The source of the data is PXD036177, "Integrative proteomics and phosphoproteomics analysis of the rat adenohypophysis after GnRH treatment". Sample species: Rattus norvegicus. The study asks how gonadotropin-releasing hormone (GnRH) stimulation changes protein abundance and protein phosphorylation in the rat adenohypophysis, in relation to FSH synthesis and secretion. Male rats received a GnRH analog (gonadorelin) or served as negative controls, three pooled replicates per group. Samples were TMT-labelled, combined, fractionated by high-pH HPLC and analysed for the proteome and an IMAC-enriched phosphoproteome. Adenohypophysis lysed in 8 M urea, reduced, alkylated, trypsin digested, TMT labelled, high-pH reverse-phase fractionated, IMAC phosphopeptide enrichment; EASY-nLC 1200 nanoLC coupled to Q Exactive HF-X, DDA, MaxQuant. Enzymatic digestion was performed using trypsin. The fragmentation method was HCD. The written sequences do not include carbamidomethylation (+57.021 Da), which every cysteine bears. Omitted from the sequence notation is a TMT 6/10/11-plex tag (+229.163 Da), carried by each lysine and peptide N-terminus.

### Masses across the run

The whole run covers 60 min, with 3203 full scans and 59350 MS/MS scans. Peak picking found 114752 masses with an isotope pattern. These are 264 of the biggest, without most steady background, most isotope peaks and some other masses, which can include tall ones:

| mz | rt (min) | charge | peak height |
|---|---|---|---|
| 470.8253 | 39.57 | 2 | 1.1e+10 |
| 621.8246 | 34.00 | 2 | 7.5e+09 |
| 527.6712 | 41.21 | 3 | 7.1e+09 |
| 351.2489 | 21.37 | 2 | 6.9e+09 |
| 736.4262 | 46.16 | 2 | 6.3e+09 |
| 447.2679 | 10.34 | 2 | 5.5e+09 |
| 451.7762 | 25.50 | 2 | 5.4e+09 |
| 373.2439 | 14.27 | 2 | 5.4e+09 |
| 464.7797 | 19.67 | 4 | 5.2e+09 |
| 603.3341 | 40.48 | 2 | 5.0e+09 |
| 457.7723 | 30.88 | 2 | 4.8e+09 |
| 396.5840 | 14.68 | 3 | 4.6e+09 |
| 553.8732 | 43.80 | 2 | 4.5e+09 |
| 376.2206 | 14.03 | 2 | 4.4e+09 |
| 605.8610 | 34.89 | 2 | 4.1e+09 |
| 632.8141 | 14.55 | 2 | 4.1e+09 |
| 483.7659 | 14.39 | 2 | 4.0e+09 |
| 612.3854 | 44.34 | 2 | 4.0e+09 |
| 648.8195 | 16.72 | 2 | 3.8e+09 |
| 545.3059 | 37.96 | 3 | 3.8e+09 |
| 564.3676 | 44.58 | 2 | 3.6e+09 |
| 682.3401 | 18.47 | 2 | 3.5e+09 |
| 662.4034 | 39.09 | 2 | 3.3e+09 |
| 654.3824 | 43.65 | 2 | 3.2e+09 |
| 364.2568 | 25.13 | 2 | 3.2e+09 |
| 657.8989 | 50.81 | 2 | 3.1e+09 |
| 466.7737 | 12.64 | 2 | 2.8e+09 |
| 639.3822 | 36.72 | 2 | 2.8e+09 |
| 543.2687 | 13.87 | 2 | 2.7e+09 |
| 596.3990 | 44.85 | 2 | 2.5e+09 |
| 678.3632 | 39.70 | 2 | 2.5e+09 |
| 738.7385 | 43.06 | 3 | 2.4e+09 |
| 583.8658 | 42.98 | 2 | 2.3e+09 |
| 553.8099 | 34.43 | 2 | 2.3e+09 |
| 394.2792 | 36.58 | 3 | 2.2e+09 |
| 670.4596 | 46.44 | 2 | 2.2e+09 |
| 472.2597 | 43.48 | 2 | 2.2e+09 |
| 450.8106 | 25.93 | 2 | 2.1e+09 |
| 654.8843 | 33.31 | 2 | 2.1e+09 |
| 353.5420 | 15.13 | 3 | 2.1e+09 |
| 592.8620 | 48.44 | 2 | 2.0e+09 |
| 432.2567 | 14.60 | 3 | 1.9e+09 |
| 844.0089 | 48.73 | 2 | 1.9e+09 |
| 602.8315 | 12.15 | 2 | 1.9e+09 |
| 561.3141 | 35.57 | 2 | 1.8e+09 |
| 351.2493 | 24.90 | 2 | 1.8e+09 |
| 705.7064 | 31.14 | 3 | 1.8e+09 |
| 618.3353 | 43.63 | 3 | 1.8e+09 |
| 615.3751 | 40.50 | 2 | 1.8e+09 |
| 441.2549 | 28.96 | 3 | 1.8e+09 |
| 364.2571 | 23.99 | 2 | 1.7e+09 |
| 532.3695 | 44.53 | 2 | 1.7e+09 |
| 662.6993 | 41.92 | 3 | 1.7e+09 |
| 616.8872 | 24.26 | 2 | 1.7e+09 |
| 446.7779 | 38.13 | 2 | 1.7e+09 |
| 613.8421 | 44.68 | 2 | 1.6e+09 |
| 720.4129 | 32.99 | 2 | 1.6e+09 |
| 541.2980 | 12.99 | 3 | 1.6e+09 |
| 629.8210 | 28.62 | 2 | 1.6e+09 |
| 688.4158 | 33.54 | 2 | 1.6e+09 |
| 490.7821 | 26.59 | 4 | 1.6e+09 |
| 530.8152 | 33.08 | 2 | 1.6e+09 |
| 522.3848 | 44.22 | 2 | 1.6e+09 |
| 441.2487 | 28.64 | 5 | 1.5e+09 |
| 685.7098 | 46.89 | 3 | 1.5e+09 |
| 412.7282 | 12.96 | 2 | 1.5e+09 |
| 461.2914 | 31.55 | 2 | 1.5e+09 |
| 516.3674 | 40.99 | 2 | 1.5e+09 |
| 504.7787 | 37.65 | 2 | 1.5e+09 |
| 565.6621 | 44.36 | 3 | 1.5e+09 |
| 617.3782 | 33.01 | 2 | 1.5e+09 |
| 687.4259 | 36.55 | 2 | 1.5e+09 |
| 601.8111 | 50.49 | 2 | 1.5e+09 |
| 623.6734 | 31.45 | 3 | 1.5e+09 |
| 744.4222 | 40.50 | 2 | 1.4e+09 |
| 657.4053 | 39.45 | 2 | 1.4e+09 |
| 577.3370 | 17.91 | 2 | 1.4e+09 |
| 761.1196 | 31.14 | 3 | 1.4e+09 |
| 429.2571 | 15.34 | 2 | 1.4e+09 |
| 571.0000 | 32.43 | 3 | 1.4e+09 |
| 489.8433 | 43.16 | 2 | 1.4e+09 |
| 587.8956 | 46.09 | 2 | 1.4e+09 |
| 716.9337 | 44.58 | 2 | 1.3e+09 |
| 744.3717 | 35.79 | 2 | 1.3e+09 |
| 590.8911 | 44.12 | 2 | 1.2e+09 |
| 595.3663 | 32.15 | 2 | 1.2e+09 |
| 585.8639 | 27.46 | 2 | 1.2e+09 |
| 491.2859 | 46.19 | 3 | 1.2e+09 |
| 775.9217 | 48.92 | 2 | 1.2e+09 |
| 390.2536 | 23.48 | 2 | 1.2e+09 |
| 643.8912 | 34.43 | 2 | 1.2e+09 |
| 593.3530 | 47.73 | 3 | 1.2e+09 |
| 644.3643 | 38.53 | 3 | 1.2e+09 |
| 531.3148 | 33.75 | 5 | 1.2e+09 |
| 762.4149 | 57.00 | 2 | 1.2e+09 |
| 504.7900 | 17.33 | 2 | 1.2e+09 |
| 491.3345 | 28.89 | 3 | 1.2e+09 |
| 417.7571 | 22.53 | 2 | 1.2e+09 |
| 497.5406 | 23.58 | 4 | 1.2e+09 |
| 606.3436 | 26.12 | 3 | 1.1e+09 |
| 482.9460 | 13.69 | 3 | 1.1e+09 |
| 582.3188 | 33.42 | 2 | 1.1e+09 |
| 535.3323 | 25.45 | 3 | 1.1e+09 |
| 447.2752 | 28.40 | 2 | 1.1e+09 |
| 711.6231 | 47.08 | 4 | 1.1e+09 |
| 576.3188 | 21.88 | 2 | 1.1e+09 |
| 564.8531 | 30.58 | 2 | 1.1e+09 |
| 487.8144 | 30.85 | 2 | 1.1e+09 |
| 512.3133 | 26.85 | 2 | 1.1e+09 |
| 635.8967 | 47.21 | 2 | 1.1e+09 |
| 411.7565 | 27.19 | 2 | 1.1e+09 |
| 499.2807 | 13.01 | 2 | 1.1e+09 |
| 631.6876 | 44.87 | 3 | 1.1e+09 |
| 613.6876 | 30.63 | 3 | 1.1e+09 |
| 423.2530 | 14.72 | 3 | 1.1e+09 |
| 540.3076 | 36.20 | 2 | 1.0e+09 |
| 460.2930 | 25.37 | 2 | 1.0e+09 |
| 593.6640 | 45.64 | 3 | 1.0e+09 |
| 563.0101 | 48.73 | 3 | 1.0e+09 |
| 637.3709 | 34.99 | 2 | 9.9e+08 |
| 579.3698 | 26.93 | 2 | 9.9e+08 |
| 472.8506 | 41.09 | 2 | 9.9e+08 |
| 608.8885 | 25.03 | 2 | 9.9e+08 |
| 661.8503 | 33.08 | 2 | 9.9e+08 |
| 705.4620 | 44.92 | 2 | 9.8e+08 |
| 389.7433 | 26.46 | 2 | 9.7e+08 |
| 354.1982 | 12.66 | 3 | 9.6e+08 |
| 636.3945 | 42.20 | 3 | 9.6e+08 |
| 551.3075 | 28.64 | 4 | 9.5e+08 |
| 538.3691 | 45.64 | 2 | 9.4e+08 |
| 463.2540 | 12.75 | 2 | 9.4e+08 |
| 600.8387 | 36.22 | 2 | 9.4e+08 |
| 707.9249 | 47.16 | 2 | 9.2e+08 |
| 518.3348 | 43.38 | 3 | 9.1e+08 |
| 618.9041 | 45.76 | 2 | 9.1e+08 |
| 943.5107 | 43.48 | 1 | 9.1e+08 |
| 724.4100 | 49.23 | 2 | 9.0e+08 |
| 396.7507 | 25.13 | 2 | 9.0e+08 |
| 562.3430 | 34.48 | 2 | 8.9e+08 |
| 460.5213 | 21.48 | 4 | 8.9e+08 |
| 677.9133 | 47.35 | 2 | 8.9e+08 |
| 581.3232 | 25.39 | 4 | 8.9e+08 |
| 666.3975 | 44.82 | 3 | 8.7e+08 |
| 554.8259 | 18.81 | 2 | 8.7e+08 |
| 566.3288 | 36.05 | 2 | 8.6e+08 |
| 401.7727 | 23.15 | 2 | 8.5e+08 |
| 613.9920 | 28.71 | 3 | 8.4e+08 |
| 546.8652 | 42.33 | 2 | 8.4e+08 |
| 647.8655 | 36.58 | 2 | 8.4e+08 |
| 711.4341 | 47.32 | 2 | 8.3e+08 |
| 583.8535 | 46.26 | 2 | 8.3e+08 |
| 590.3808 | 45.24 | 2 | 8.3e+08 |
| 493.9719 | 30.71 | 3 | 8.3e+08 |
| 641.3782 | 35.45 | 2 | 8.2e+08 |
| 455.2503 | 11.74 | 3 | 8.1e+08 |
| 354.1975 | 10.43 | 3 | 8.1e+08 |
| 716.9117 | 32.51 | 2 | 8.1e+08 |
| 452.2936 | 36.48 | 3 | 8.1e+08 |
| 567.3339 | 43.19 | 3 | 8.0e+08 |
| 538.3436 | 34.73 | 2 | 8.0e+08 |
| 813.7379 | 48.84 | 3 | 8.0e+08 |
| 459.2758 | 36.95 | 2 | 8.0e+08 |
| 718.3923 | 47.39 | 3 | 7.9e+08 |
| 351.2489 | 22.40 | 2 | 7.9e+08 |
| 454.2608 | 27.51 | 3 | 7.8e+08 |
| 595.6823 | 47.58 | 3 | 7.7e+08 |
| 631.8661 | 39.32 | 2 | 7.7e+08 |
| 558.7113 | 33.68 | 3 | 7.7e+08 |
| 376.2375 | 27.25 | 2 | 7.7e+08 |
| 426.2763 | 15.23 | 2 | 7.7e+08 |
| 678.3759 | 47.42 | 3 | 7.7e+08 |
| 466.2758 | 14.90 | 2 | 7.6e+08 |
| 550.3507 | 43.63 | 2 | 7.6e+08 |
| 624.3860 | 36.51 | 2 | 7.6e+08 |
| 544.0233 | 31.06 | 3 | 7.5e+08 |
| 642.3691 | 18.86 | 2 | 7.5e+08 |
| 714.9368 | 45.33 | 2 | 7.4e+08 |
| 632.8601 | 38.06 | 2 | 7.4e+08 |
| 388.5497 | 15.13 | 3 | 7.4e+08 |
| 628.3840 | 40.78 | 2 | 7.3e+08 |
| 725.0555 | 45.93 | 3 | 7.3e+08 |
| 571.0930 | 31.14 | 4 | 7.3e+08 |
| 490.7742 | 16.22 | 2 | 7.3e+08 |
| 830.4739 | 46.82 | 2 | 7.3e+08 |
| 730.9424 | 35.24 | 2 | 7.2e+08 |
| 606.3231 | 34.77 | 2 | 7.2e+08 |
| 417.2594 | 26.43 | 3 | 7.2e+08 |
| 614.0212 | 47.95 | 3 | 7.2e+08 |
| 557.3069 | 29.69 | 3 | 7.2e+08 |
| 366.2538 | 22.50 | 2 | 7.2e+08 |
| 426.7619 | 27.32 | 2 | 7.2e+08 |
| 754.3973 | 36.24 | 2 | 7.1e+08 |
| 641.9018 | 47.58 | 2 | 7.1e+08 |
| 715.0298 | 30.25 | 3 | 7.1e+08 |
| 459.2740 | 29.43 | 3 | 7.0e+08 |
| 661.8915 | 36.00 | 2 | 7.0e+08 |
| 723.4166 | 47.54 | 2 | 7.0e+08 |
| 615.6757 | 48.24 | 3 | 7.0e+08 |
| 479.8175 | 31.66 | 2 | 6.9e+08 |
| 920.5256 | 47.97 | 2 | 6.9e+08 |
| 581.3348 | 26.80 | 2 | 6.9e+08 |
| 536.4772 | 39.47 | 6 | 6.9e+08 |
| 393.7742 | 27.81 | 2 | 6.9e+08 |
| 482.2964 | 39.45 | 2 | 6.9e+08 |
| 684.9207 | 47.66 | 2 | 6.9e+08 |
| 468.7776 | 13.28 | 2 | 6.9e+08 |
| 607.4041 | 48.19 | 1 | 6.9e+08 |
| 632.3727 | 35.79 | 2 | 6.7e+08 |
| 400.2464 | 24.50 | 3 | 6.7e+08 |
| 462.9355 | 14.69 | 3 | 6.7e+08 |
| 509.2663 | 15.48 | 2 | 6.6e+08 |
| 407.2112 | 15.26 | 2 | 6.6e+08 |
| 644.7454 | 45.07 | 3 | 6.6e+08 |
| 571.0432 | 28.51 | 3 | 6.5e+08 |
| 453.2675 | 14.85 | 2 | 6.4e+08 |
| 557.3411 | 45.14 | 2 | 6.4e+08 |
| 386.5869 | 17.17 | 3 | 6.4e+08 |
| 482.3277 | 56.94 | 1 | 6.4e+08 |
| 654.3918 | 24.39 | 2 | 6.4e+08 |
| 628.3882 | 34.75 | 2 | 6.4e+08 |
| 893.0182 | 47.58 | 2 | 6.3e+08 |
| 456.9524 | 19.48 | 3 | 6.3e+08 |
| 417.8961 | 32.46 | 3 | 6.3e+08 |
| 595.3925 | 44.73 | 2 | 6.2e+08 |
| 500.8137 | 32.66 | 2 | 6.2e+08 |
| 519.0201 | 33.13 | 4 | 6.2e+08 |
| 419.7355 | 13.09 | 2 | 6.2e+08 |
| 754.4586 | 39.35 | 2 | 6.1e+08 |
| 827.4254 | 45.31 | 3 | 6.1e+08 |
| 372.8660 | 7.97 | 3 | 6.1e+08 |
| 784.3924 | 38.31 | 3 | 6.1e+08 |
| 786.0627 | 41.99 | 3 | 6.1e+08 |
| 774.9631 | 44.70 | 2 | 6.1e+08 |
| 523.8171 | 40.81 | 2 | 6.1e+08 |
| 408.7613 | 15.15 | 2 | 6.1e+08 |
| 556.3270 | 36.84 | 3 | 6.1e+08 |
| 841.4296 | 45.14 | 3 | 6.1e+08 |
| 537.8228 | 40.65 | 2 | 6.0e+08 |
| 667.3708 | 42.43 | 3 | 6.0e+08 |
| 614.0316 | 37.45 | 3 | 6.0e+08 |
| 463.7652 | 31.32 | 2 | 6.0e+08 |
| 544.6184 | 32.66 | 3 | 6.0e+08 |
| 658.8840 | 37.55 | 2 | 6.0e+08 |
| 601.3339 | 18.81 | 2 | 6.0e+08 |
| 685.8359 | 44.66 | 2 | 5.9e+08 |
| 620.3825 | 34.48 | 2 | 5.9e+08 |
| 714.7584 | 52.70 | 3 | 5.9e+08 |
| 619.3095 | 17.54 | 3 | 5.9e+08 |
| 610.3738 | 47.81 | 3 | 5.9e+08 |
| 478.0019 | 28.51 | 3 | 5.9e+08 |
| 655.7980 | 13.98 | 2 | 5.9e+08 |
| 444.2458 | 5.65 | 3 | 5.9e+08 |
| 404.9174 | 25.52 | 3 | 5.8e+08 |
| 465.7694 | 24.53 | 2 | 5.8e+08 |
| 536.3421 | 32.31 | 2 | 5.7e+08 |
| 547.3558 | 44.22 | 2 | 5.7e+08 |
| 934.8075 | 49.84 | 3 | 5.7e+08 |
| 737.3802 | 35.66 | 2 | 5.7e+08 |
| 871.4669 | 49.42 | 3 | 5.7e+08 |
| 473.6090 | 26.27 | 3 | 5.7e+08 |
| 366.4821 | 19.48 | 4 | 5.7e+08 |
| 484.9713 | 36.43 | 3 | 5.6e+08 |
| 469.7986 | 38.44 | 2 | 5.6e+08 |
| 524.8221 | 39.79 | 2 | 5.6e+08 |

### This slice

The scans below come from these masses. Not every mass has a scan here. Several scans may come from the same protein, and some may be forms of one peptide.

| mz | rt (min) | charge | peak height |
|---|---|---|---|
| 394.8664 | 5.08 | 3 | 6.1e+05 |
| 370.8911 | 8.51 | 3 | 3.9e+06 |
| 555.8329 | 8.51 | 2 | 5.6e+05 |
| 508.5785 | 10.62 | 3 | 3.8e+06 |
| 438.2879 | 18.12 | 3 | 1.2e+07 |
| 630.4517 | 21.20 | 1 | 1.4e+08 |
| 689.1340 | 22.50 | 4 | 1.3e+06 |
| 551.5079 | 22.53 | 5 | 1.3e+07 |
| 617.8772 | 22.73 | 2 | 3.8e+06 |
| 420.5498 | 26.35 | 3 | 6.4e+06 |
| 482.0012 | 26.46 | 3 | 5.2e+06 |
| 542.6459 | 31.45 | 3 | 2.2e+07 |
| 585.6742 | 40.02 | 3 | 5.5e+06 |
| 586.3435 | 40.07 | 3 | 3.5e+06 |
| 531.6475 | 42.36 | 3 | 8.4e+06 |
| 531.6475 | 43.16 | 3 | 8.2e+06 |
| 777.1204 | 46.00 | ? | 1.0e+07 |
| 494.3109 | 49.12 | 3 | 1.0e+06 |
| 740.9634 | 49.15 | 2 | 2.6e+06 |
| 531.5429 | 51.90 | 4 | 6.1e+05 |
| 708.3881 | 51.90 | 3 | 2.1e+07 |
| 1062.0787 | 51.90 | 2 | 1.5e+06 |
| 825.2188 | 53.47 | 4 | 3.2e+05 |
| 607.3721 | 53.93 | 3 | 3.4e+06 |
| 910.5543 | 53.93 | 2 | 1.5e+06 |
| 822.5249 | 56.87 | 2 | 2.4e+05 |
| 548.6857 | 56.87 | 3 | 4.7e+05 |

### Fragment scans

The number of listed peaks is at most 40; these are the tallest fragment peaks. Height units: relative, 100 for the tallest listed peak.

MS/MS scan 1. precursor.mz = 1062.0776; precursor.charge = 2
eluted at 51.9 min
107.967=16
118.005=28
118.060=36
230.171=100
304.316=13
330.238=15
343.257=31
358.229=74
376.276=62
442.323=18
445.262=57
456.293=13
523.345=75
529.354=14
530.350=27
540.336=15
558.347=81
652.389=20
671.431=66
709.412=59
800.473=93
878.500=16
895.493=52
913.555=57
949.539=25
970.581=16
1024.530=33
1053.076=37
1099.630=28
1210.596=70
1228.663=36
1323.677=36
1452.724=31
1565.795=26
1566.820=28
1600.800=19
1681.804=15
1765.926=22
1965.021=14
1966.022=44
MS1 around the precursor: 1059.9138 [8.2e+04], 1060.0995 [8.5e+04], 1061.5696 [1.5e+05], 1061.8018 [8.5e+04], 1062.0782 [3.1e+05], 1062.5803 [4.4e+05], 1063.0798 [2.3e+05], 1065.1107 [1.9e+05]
Suggested sequence: QSILELGEEWGEFK 99%
From: Branched-chain-amino-acid aminotransferase, cytosolic (Bcat1, P54690)
Peak labels: {"y1": 376.276, "y2": 523.345, "y3": 652.389, "y4": 709.412, "y5": 895.493, "y6": 1024.530, "y8": 1210.596, "y9": 1323.677, "y10": 1452.724, "y11": 1565.795, "y13": 1765.926, "b1": 358.229, "b2": 445.262, "b3": 558.347, "b4": 671.431, "b5": 800.473, "b6": 913.555, "b7": 970.581, "b8": 1099.630, "b9": 1228.663, "b12": 1600.800, "b3-H2O": 540.336, "a1": 330.238, "a3": 530.350, "p-H2O^2": 1053.076, "intact tag": 230.171}

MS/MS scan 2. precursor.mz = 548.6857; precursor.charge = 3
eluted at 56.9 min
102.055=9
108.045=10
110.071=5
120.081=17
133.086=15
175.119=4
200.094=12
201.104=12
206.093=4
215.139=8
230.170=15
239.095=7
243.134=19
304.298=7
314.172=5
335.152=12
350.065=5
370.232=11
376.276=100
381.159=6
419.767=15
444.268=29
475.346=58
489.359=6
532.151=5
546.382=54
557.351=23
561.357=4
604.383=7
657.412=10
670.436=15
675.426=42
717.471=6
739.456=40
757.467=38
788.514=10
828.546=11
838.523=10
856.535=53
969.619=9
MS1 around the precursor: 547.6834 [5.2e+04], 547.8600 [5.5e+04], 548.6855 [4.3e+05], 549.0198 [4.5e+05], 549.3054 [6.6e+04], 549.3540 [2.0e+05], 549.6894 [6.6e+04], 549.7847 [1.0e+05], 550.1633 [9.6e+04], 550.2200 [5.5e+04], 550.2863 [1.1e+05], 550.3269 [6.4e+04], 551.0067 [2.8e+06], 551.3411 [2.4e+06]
Suggested sequence: VN[+0.9840]LLSVLEAVK 98%
From: Peroxiredoxin-like 2A (Prxl2a, Q6AXX6)
Peak labels: {"y1": 376.276, "y2": 475.346, "y3": 546.382, "y4": 675.426, "y5": 788.514, "b2": 444.268, "b3": 557.351, "b4": 670.436, "b5": 757.467, "b6": 856.535, "b7": 969.619, "y4-H2O": 657.412, "b5-H2O": 739.456, "b6-H2O": 838.523, "a6": 828.546, "int LE-CO": 215.139, "int LE": 243.134, "int LEA": 314.172, "imm. E": 102.055, "intact tag": 230.170}

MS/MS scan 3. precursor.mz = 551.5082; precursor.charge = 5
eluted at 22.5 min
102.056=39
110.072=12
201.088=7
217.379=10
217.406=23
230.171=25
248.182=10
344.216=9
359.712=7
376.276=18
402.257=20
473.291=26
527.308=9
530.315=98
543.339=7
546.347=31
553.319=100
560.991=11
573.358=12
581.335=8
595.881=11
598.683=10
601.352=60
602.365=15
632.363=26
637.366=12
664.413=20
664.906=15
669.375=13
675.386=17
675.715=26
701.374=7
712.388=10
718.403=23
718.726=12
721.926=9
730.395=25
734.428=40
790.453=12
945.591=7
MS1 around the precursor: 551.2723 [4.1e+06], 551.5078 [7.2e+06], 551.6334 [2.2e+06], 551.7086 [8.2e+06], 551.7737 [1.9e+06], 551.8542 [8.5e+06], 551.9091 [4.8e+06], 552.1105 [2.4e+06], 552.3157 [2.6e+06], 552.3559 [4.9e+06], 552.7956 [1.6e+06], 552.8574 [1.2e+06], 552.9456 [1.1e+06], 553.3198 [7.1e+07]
Suggested sequence: ATAGAEETLTHDHVKPSSSK 99%
From: Dual E2 ubiquitin-conjugating enzyme/E3 ubiquitin-protein ligase BIRC6 (Birc6, A0A0G2JZ53)
Peak labels: {"y1": 376.276, "y4": 637.366, "y5": 734.428, "y6^2": 546.347, "y7^2": 595.881, "y8^2": 664.413, "y9^2": 721.926, "y10^2": 790.453, "y10^3": 527.308, "y11^3": 560.991, "y12^3": 598.683, "y13^3": 632.363, "y14^3": 675.386, "y15^3": 718.403, "b2": 402.257, "b3": 473.291, "b4": 530.315, "b5": 601.352, "b6": 730.395, "b6-H2O": 712.388, "a5": 573.358, "int AE": 201.088, "imm. E": 102.056, "imm. H": 110.072, "intact tag": 230.171, "y14^3+i": 675.715}

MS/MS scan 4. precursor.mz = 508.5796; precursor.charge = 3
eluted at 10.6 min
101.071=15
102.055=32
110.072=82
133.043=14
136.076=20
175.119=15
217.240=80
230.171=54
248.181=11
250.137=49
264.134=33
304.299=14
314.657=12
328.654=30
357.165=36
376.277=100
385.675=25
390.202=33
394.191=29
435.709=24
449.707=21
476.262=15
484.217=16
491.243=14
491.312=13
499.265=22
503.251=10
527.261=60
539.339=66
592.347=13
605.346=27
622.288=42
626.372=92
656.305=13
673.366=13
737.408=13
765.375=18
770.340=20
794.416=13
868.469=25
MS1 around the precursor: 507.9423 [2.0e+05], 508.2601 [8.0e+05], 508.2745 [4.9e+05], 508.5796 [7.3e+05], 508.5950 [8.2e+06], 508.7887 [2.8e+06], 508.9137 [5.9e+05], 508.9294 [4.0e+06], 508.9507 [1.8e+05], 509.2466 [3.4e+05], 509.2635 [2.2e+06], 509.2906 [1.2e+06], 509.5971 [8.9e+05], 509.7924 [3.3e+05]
Suggested sequence: CTMHCNDK 99%
From: Protein FAM136A (Fam136a, B0BN94)
Peak labels: {"y1": 376.277, "y3": 605.346, "y4": 765.375, "b1": 390.202, "b2": 491.243, "b3": 622.288, "imm. H": 110.072, "imm. C(cam)": 133.043, "intact tag": 230.171}
Another precursor seems to contribute: CHEGGQSYK, charge 3, m/z 508.59; its peaks: b2 527.261, y2 539.339, y3 626.372, b3 656.305, b5 770.340, y6 868.469

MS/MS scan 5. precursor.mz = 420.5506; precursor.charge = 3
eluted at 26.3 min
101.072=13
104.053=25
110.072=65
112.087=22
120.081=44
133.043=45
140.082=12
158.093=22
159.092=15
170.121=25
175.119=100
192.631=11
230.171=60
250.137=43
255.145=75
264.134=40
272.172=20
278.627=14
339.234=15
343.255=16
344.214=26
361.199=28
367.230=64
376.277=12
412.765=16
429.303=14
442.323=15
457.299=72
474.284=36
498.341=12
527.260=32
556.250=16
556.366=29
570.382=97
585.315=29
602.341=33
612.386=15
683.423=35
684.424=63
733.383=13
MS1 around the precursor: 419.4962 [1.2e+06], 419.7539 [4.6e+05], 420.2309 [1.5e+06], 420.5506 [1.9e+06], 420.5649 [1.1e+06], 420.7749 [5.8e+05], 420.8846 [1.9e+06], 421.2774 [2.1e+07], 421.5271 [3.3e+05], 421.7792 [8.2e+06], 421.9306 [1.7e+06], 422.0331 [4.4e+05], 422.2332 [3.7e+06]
Suggested sequence: HCMQLWR 99%
From: UDP-N-acetylglucosamine--peptide N-acetylglucosaminyltransferase 110 kDa subunit (Ogt, P56558)
Peak labels: {"y1": 175.119, "y2": 361.199, "y3": 474.284, "y4": 602.341, "y5": 733.383, "b1": 367.230, "b2": 527.260, "b2^2": 264.134, "y1-NH3": 158.093, "y4-NH3": 585.315, "a1": 339.234, "imm. Q": 101.072, "imm. M": 104.053, "imm. H": 110.072, "imm. R-NH3": 112.087, "imm. C(cam)": 133.043, "imm. W": 159.092, "intact tag": 230.171}

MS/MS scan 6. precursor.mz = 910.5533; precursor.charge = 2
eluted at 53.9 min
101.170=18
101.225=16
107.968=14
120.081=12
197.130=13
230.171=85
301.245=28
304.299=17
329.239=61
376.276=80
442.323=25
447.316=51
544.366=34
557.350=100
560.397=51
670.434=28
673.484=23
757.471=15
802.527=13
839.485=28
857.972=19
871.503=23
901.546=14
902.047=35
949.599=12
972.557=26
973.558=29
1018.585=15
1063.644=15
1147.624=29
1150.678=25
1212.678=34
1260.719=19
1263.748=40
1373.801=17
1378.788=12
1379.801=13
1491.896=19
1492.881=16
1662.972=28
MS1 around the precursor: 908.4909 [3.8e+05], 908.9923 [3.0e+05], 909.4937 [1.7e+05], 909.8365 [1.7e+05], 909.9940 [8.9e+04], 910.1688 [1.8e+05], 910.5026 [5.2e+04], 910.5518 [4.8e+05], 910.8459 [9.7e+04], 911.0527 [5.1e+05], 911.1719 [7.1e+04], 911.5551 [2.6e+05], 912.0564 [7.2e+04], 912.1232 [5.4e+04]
Suggested sequence: VLDLSNFEILAK 99%
From: Dual E2 ubiquitin-conjugating enzyme/E3 ubiquitin-protein ligase BIRC6 (Birc6, A0A0G2JZ53)
Peak labels: {"y1": 376.276, "y2": 447.316, "y3": 560.397, "y4": 673.484, "y5": 802.527, "y6": 949.599, "y7": 1063.644, "y8": 1150.678, "y9": 1263.748, "y10": 1378.788, "b1": 329.239, "b2": 442.323, "b3": 557.350, "b4": 670.434, "b5": 757.471, "b6": 871.503, "b7": 1018.585, "b8": 1147.624, "b9": 1260.719, "b10": 1373.801, "a1": 301.245, "p-H2O^2": 901.546, "p-NH3^2": 902.047, "imm. F": 120.081, "intact tag": 230.171, "y10+i": 1379.801}

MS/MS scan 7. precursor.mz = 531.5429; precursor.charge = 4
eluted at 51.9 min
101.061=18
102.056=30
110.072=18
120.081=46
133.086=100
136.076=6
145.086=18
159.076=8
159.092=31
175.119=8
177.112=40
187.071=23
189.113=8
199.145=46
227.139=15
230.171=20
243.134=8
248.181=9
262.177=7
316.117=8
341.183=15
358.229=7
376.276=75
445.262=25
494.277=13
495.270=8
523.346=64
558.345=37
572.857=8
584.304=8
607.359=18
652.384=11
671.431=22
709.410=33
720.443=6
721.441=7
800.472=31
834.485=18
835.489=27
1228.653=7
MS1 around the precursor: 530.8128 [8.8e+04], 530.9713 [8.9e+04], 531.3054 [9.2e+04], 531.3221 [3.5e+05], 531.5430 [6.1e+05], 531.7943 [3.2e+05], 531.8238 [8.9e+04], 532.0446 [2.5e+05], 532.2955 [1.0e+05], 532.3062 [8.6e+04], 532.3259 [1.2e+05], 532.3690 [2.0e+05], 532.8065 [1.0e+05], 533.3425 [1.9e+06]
The same neutral mass as scan 1, in a different charge state and at about the same time. Recurring here: that scan's b3, b4, b5, b9, y1, y2, y3 and y4.
Suggested sequence: QSILELGEEWGEFK 99%
From: Branched-chain-amino-acid aminotransferase, cytosolic (Bcat1, P54690)
Peak labels: {"y1": 376.276, "y2": 523.346, "y2^2": 262.177, "y3": 652.384, "y4": 709.410, "b1": 358.229, "b2": 445.262, "b3": 558.345, "b4": 671.431, "b5": 800.472, "b9": 1228.653, "int GE-CO": 159.076, "int GE": 187.071, "int LE": 243.134, "int GEE": 316.117, "imm. E": 102.056, "imm. F": 120.081, "imm. W": 159.092, "intact tag": 230.171}

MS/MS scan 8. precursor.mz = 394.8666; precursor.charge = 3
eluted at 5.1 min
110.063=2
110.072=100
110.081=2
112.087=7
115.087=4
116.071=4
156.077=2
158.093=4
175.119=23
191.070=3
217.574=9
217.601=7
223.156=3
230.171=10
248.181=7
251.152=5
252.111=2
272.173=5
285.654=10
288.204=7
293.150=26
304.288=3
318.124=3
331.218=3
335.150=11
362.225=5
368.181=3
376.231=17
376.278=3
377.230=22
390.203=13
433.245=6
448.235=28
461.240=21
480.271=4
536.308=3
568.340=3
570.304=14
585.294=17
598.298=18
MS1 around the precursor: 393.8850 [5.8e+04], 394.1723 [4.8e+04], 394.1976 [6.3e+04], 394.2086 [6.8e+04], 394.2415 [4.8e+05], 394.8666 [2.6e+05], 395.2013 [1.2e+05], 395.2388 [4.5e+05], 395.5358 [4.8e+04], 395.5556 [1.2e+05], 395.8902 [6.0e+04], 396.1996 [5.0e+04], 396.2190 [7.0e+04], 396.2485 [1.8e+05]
Suggested sequence: CAHHLCR 99%
From: Proton-coupled amino acid transporter 1 (Slc36a1, Q924A5)
Peak labels: {"y1": 175.119, "y2": 335.150, "y3": 448.235, "y4": 585.294, "y4^2": 293.150, "b1": 390.203, "b2": 461.240, "b3": 598.298, "b4^2": 368.181, "y1-NH3": 158.093, "y2-NH3": 318.124, "a2": 433.245, "a3": 570.304, "int HL-CO": 223.156, "int HL": 251.152, "imm. H": 110.072, "imm. R-NH3": 112.087, "intact tag": 230.171}

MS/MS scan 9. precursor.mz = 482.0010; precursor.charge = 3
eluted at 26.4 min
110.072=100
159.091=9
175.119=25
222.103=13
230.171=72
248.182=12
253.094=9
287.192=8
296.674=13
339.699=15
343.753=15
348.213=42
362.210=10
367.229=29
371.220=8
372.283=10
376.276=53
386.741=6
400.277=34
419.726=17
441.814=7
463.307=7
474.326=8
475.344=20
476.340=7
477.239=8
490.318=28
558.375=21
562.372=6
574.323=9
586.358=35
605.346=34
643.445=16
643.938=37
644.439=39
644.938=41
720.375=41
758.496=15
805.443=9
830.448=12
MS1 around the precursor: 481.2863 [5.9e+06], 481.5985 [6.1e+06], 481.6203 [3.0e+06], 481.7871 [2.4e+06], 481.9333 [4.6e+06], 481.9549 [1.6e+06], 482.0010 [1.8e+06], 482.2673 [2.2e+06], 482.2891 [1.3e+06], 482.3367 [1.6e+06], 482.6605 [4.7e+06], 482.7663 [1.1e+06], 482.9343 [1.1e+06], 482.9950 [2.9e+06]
Suggested sequence: VKPVVSK 99%
From: Fatty acid desaturase 6 (Fads6, D3ZEE9)
Peak labels: {"y1": 376.276, "y2": 463.307, "y3": 562.372, "y5": 758.496, "y6^2": 558.375, "b2^2": 343.753, "b4^2": 441.814, "y4-H2O": 643.445, "intact tag": 230.171}

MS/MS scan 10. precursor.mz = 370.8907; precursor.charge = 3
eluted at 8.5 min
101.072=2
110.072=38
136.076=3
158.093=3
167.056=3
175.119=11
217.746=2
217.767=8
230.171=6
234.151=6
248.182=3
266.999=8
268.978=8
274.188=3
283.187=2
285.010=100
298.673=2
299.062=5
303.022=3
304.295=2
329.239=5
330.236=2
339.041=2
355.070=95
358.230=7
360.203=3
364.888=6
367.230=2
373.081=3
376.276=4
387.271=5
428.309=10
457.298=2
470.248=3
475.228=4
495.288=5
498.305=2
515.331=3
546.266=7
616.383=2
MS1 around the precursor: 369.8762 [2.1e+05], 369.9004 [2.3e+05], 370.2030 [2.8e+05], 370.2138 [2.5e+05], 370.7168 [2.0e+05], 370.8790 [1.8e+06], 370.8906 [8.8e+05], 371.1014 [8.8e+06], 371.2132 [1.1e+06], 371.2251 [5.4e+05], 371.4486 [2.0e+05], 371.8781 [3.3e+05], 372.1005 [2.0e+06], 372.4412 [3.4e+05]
Suggested sequence: QHTQIVR 99%
From: E3 ubiquitin-protein ligase MIB1 (Mib1, D3ZUV2)
Peak labels: {"y1": 175.119, "y2": 274.188, "y3": 387.271, "y4": 515.331, "y5": 616.383, "b1": 358.230, "b2": 495.288, "b3^2": 298.673, "y1-NH3": 158.093, "y4-NH3": 498.305, "a1": 330.236, "p-H2O^3": 364.888, "imm. Q": 101.072, "imm. H": 110.072, "intact tag": 230.171}

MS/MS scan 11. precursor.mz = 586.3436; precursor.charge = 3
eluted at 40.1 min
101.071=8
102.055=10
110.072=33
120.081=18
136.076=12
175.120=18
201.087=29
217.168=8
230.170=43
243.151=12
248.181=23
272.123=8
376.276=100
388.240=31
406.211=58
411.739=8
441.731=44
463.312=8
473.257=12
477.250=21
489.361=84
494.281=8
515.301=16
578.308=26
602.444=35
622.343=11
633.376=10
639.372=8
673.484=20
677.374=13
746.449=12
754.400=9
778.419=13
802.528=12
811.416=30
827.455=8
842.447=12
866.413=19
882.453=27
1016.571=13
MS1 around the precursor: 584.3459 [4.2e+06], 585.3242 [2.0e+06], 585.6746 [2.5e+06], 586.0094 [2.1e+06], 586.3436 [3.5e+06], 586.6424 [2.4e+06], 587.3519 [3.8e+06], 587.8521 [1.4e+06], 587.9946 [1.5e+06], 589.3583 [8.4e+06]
Suggested sequence: SAPPGDGAAEALLK selected as M+2 99%
From: Fatty acid desaturase 6 (Fads6, D3ZEE9)
Peak labels: {"y1": 376.276, "y2": 489.361, "y3": 602.444, "y4": 673.484, "y5": 802.528, "b2": 388.240, "b5": 639.372, "b6": 754.400, "b7": 811.416, "b8": 882.453, "int AE": 201.087, "int AAE": 272.123, "imm. E": 102.055, "intact tag": 230.170}

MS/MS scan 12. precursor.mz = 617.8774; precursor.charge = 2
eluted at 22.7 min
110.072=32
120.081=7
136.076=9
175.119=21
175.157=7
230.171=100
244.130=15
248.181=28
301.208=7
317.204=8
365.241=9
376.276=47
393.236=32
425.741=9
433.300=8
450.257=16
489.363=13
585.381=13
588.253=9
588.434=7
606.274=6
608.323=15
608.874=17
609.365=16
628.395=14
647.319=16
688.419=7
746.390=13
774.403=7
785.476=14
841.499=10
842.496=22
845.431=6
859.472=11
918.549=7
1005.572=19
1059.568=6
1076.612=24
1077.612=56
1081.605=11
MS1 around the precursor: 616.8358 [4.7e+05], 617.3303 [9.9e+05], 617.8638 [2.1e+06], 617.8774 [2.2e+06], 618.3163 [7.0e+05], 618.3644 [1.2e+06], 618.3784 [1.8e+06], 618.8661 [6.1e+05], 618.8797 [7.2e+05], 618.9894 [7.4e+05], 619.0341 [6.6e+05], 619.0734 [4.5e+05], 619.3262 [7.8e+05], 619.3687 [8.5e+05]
Suggested sequence: SSNEVLK 98%
From: tRNA (guanine(27)-N(2))-dimethyltransferase (Trmt1l, Q496Z9)
Peak labels: {"y1": 376.276, "y2": 489.363, "y3": 588.434, "y6": 918.549, "b1": 317.204, "b4": 647.319, "b5": 746.390, "b6": 859.472, "p-H2O^2": 608.874, "p-NH3^2": 609.365, "intact tag": 230.171}

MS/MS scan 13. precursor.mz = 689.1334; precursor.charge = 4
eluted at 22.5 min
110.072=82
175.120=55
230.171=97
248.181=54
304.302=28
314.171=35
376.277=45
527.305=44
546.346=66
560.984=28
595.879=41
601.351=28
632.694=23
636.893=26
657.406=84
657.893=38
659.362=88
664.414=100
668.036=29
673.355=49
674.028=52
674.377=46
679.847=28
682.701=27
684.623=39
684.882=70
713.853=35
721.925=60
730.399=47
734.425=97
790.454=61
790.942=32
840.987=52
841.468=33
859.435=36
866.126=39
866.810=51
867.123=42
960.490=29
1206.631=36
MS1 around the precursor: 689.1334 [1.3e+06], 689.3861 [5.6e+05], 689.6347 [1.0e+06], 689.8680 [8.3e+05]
The same neutral mass as scan 3, at another charge and at about the same time. Shared peaks include scan 3's y5, y6^2, y7^2, y8^2, y9^2, y10^2, y10^3 and y11^3.
Suggested sequence: ATAGAEETLTHDHVKPSSSK 99%
From: Dual E2 ubiquitin-conjugating enzyme/E3 ubiquitin-protein ligase BIRC6 (Birc6, A0A0G2JZ53)
Peak labels: {"y1": 376.277, "y5": 734.425, "y6^2": 546.346, "y7^2": 595.879, "y8^2": 664.414, "y9^2": 721.925, "y10^2": 790.454, "y10^3": 527.305, "y11^2": 840.987, "y11^3": 560.984, "b5": 601.351, "b6": 730.399, "b7": 859.435, "b8": 960.490, "b12^2": 713.853, "b15^3": 674.028, "p-H2O^4": 684.623, "p-NH3^4": 684.882, "imm. H": 110.072, "intact tag": 230.171}

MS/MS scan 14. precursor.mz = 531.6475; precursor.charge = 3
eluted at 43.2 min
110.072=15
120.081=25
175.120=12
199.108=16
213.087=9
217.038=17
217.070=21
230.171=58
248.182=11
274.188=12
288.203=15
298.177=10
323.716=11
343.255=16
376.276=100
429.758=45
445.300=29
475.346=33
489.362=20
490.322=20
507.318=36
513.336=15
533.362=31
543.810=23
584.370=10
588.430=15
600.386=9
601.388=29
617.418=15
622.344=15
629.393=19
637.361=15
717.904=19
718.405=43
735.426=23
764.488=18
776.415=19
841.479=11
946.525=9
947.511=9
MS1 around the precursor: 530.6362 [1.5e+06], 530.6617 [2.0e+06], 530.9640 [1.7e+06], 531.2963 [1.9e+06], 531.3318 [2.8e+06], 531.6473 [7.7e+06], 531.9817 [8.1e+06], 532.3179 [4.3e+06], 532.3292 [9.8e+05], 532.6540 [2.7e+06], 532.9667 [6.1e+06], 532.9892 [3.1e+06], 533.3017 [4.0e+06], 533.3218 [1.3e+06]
Suggested sequence: LFRPDLN[+0.9840]MK 99%
From: Branched-chain-amino-acid aminotransferase, cytosolic (Bcat1, P54690)
Peak labels: {"y1": 376.276, "y2": 507.318, "y3": 622.344, "y4": 735.426, "y6": 947.511, "b1": 343.255, "b2": 490.322, "b3^2": 323.716, "b5^2": 429.758, "b7^2": 543.810, "y4-NH3": 718.405, "b3-NH3": 629.393, "b5-NH3": 841.479, "int PD": 213.087, "imm. F": 120.081, "intact tag": 230.171}

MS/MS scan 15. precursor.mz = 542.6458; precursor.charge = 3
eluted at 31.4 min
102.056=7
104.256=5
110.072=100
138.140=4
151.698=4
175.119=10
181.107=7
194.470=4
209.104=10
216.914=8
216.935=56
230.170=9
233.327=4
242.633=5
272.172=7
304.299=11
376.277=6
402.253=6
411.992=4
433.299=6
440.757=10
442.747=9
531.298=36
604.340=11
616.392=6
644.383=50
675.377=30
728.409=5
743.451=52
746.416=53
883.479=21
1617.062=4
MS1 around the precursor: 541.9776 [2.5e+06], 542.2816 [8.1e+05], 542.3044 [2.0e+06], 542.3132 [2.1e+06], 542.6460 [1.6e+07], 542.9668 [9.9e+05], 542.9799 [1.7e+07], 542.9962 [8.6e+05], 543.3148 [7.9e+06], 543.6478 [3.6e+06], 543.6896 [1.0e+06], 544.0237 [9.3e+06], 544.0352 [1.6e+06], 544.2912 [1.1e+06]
Suggested sequence: TAEIVHAATTNLR 99%
From: Dual E2 ubiquitin-conjugating enzyme/E3 ubiquitin-protein ligase BIRC6 (Birc6, A0A0G2JZ53)
Peak labels: {"y1": 175.119, "y5": 604.340, "y6": 675.377, "y7": 746.416, "y8": 883.479, "b2": 402.253, "b3": 531.298, "b4": 644.383, "b5": 743.451, "b6^2": 440.757, "y7-H2O": 728.409, "int HA-CO": 181.107, "int HA": 209.104, "imm. E": 102.056, "imm. H": 110.072, "intact tag": 230.170}

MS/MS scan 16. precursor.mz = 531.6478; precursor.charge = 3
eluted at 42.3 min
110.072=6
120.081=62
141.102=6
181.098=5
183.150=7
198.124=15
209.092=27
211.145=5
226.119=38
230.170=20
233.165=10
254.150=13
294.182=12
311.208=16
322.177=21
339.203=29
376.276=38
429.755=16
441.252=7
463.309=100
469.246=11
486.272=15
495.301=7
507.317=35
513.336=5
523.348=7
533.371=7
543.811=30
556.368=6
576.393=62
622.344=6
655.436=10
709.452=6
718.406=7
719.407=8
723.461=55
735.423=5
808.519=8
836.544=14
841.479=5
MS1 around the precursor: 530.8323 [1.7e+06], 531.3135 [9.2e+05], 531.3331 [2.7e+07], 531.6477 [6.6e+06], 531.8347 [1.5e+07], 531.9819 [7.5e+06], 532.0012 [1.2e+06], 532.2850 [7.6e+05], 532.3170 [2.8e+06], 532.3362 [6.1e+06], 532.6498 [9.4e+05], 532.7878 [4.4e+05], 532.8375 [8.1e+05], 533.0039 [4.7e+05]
Same precursor as scan 14. Shared peaks include scan 14's b5^2, b7^2, y1, y2, y3 and y4.
Suggested sequence: LFRPDLN[+0.9840]MK 99%
From: Branched-chain-amino-acid aminotransferase, cytosolic (Bcat1, P54690)
Peak labels: {"y1": 376.276, "y2": 507.317, "y3": 622.344, "y4": 735.423, "b5^2": 429.755, "b7^2": 543.811, "y4-NH3": 718.406, "b5-NH3": 841.479, "imm. F": 120.081, "intact tag": 230.170}

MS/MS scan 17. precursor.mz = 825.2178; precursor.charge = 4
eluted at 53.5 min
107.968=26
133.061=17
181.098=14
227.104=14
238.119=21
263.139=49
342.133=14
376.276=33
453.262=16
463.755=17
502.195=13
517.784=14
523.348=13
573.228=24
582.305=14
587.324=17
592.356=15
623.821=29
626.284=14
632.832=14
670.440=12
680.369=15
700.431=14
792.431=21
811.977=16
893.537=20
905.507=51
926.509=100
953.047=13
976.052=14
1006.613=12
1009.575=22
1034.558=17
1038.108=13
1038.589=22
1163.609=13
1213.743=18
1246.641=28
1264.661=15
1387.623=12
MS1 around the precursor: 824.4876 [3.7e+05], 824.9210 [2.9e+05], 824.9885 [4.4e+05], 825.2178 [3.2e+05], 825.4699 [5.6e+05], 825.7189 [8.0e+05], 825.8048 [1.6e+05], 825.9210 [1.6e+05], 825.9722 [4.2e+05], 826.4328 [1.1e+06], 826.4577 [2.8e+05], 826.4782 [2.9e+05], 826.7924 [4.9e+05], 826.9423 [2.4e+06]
Suggested sequence: ILDVPVLLTEHYPQGLGPTVPELGAQGVR 90%
From: Isochorismatase domain-containing protein 2 (Isoc2, Q5U3Z3)
Peak labels: {"y6": 587.324, "y9": 926.509, "y9^2": 463.755, "b4": 670.440, "b12^2": 811.977, "b15^2": 953.047, "b16^2": 1009.575, "b17^2": 1038.108}

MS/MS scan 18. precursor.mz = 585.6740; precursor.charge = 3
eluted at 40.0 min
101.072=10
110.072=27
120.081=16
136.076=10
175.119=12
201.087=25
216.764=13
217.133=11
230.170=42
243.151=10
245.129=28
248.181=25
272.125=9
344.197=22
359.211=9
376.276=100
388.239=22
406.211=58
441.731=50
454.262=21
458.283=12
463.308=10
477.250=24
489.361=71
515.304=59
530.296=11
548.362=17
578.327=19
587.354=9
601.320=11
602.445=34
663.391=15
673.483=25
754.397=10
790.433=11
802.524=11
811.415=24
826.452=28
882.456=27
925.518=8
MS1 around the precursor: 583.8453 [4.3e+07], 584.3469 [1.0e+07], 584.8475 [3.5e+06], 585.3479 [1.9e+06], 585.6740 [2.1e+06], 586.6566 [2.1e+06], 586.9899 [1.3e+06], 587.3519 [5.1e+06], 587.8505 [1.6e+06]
Suggested sequence: SAPPGDGAAEALLK 99%
From: Fatty acid desaturase 6 (Fads6, D3ZEE9)
Peak labels: {"y1": 376.276, "y2": 489.361, "y3": 602.445, "y4": 673.483, "y5": 802.524, "b2": 388.239, "b6": 754.397, "b7": 811.415, "b8": 882.456, "y10-H2O^2": 578.327, "int AAE": 272.125, "intact tag": 230.170}

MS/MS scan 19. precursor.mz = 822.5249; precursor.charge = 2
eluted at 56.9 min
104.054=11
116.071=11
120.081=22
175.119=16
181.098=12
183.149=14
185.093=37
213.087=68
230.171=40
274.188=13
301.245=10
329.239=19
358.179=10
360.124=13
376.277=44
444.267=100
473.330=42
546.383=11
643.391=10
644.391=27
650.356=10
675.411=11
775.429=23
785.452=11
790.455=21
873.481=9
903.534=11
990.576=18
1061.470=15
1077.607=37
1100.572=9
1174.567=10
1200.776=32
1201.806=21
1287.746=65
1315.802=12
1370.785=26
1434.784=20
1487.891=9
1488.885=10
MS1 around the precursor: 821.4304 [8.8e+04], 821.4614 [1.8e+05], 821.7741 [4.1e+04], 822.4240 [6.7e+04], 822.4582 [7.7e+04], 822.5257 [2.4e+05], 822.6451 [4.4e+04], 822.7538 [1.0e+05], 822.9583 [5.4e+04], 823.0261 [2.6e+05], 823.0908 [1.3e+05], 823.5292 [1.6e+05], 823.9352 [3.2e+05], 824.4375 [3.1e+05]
Same neutral mass as scan 2, at another charge and at about the same time. The peaks in common include scan 2's b2, y1 and y3.
Suggested sequence: VN[+0.9840]LLSVLEAVK 98%
From: Peroxiredoxin-like 2A (Prxl2a, Q6AXX6)
Peak labels: {"y1": 376.277, "y3": 546.383, "y9": 1200.776, "y10": 1315.802, "b1": 329.239, "b2": 444.267, "a1": 301.245, "intact tag": 230.171}

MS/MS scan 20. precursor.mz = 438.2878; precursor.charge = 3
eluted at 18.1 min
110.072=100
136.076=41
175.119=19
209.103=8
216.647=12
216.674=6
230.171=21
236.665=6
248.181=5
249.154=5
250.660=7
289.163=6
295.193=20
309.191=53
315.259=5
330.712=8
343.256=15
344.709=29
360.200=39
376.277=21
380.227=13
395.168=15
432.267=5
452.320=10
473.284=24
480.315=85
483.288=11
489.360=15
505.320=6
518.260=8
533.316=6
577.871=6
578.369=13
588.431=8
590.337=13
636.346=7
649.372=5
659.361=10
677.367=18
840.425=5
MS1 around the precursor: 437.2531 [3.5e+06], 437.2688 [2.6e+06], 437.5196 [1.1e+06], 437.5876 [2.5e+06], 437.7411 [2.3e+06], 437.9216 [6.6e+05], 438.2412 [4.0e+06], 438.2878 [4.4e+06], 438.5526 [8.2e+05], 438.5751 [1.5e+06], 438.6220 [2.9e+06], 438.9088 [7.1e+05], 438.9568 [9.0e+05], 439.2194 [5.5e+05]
Suggested sequence: RNPQVLK 90%
From: Peptidyl-tRNA hydrolase 2, mitochondrial (Ptrh2, F6S1A7)
Peak labels: {"y1": 376.277, "y2": 489.360, "y3": 588.431, "b2^2": 250.660, "b2-NH3": 483.288, "intact tag": 230.171}
Another precursor seems to contribute: TTTGSYIANR, charge 3, m/z 438.24; its peaks: y1 175.119, y2 289.163, y3 360.200, b2 432.267, y4 473.284, b3 533.316, b4 590.337, y5 636.346, b5 677.367, b6 840.425

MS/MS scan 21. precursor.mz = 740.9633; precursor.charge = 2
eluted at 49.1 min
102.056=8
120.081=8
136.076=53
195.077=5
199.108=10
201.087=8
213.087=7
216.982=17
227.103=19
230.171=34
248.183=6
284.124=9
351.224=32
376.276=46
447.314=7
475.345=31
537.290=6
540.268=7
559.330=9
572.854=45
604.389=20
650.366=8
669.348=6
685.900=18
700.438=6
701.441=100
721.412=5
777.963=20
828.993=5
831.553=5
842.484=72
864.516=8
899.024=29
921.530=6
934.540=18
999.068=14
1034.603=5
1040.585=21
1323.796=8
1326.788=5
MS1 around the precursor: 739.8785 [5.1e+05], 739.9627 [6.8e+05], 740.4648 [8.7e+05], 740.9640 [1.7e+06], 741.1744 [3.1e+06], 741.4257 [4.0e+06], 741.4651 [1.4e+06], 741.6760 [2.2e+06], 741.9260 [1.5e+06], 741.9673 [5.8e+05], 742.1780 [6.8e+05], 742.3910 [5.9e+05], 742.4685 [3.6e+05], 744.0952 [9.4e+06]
Suggested sequence: GYSLASLLAK 99%
From: Dual E2 ubiquitin-conjugating enzyme/E3 ubiquitin-protein ligase BIRC6 (Birc6, A0A0G2JZ53)
Peak labels: {"y1": 376.276, "y2": 447.314, "y6": 831.553, "b3": 537.290, "b4": 650.366, "b5": 721.412, "b7": 921.530, "b8": 1034.603, "imm. Y": 136.076, "intact tag": 230.171}

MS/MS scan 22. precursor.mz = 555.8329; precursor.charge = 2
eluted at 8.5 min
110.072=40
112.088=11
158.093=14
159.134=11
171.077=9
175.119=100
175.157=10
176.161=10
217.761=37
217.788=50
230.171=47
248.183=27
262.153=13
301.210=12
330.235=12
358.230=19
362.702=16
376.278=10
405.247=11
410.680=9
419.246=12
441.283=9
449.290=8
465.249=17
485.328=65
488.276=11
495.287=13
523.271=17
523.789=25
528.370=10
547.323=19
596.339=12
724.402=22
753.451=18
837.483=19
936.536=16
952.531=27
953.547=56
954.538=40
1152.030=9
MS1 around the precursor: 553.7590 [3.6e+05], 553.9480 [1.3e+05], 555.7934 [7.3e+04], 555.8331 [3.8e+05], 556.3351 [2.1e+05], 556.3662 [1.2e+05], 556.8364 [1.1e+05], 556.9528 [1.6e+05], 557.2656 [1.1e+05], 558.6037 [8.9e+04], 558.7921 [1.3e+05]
Same neutral mass as scan 10, in a different charge state and at about the same time. Shared peaks include scan 10's b1, b2 and y1.
Suggested sequence: QHTQIVR 95%
From: E3 ubiquitin-protein ligase MIB1 (Mib1, D3ZUV2)
Peak labels: {"y1": 175.119, "y6": 753.451, "b1": 358.230, "b2": 495.287, "b3": 596.339, "b4": 724.402, "b4^2": 362.702, "b5": 837.483, "b5^2": 419.246, "b6": 936.536, "y1-NH3": 158.093, "a1": 330.235, "p-NH3^2": 547.323, "imm. H": 110.072, "imm. R-NH3": 112.088, "intact tag": 230.171}

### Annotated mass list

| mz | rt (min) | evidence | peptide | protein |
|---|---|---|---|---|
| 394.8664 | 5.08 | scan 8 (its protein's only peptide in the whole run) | CAHHLCR | Slc36a1 (rests on one peptide) |
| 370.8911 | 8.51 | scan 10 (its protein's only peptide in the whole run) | QHTQIVR | Mib1 (rests on one peptide) |
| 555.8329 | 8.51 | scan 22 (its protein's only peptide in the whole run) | QHTQIVR | Mib1 (rests on one peptide) |
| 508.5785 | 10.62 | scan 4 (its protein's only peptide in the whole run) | CTMHCNDK | Fam136a (rests on one peptide) |
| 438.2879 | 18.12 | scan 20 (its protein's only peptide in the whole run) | RNPQVLK | Ptrh2 (rests on one peptide) |
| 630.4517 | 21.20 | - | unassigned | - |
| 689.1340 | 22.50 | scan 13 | ATAGAEETLTHDHVKPSSSK | Birc6 |
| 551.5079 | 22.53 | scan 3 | ATAGAEETLTHDHVKPSSSK | Birc6 |
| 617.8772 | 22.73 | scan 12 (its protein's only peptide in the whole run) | SSNEVLK | Trmt1l (rests on one peptide) |
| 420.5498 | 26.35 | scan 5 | HCMQLWR | Ogt |
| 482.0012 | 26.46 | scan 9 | VKPVVSK | Fads6 |
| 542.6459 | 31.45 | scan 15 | TAEIVHAATTNLR | Birc6 |
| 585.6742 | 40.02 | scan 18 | SAPPGDGAAEALLK | Fads6 |
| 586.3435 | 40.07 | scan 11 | SAPPGDGAAEALLK selected as M+2 | Fads6 |
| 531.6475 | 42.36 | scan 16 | LFRPDLN[+0.9840]MK | Bcat1 |
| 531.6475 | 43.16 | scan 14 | LFRPDLN[+0.9840]MK | Bcat1 |
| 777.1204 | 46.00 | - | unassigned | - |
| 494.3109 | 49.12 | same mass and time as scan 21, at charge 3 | GYSLASLLAK | Birc6 |
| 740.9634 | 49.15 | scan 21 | GYSLASLLAK | Birc6 |
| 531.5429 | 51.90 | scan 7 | QSILELGEEWGEFK | Bcat1 |
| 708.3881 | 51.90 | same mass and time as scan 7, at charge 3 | QSILELGEEWGEFK | Bcat1 |
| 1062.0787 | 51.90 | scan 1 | QSILELGEEWGEFK | Bcat1 |
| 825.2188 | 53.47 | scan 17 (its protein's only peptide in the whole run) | ILDVPVLLTEHYPQGLGPTVPELGAQGVR | Isoc2 (rests on one peptide) |
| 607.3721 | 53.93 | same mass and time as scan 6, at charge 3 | VLDLSNFEILAK | Birc6 |
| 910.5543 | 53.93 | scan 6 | VLDLSNFEILAK | Birc6 |
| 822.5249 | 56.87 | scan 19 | VN[+0.9840]LLSVLEAVK | Prxl2a |
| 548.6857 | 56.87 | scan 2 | VN[+0.9840]LLSVLEAVK | Prxl2a |

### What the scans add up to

- Scans 1, 7, 14 and 16: 2 peptides of Branched-chain-amino-acid aminotransferase, cytosolic (Bcat1, P54690). These scans cover residues 135-143 and 317-330 of its 411 residues.
- Scans 3, 6, 13, 15 and 21: 4 peptides of Dual E2 ubiquitin-conjugating enzyme/E3 ubiquitin-protein ligase BIRC6 (Birc6, A0A0G2JZ53). These scans cover residues 974-985, 1330-1339, 4576-4588 and 4922-4941 of its 4949 residues.
- Scans 9, 11 and 18: 2 peptides of Fatty acid desaturase 6 (Fads6, D3ZEE9). These scans cover residues 6-19 and 294-300 of its 342 residues.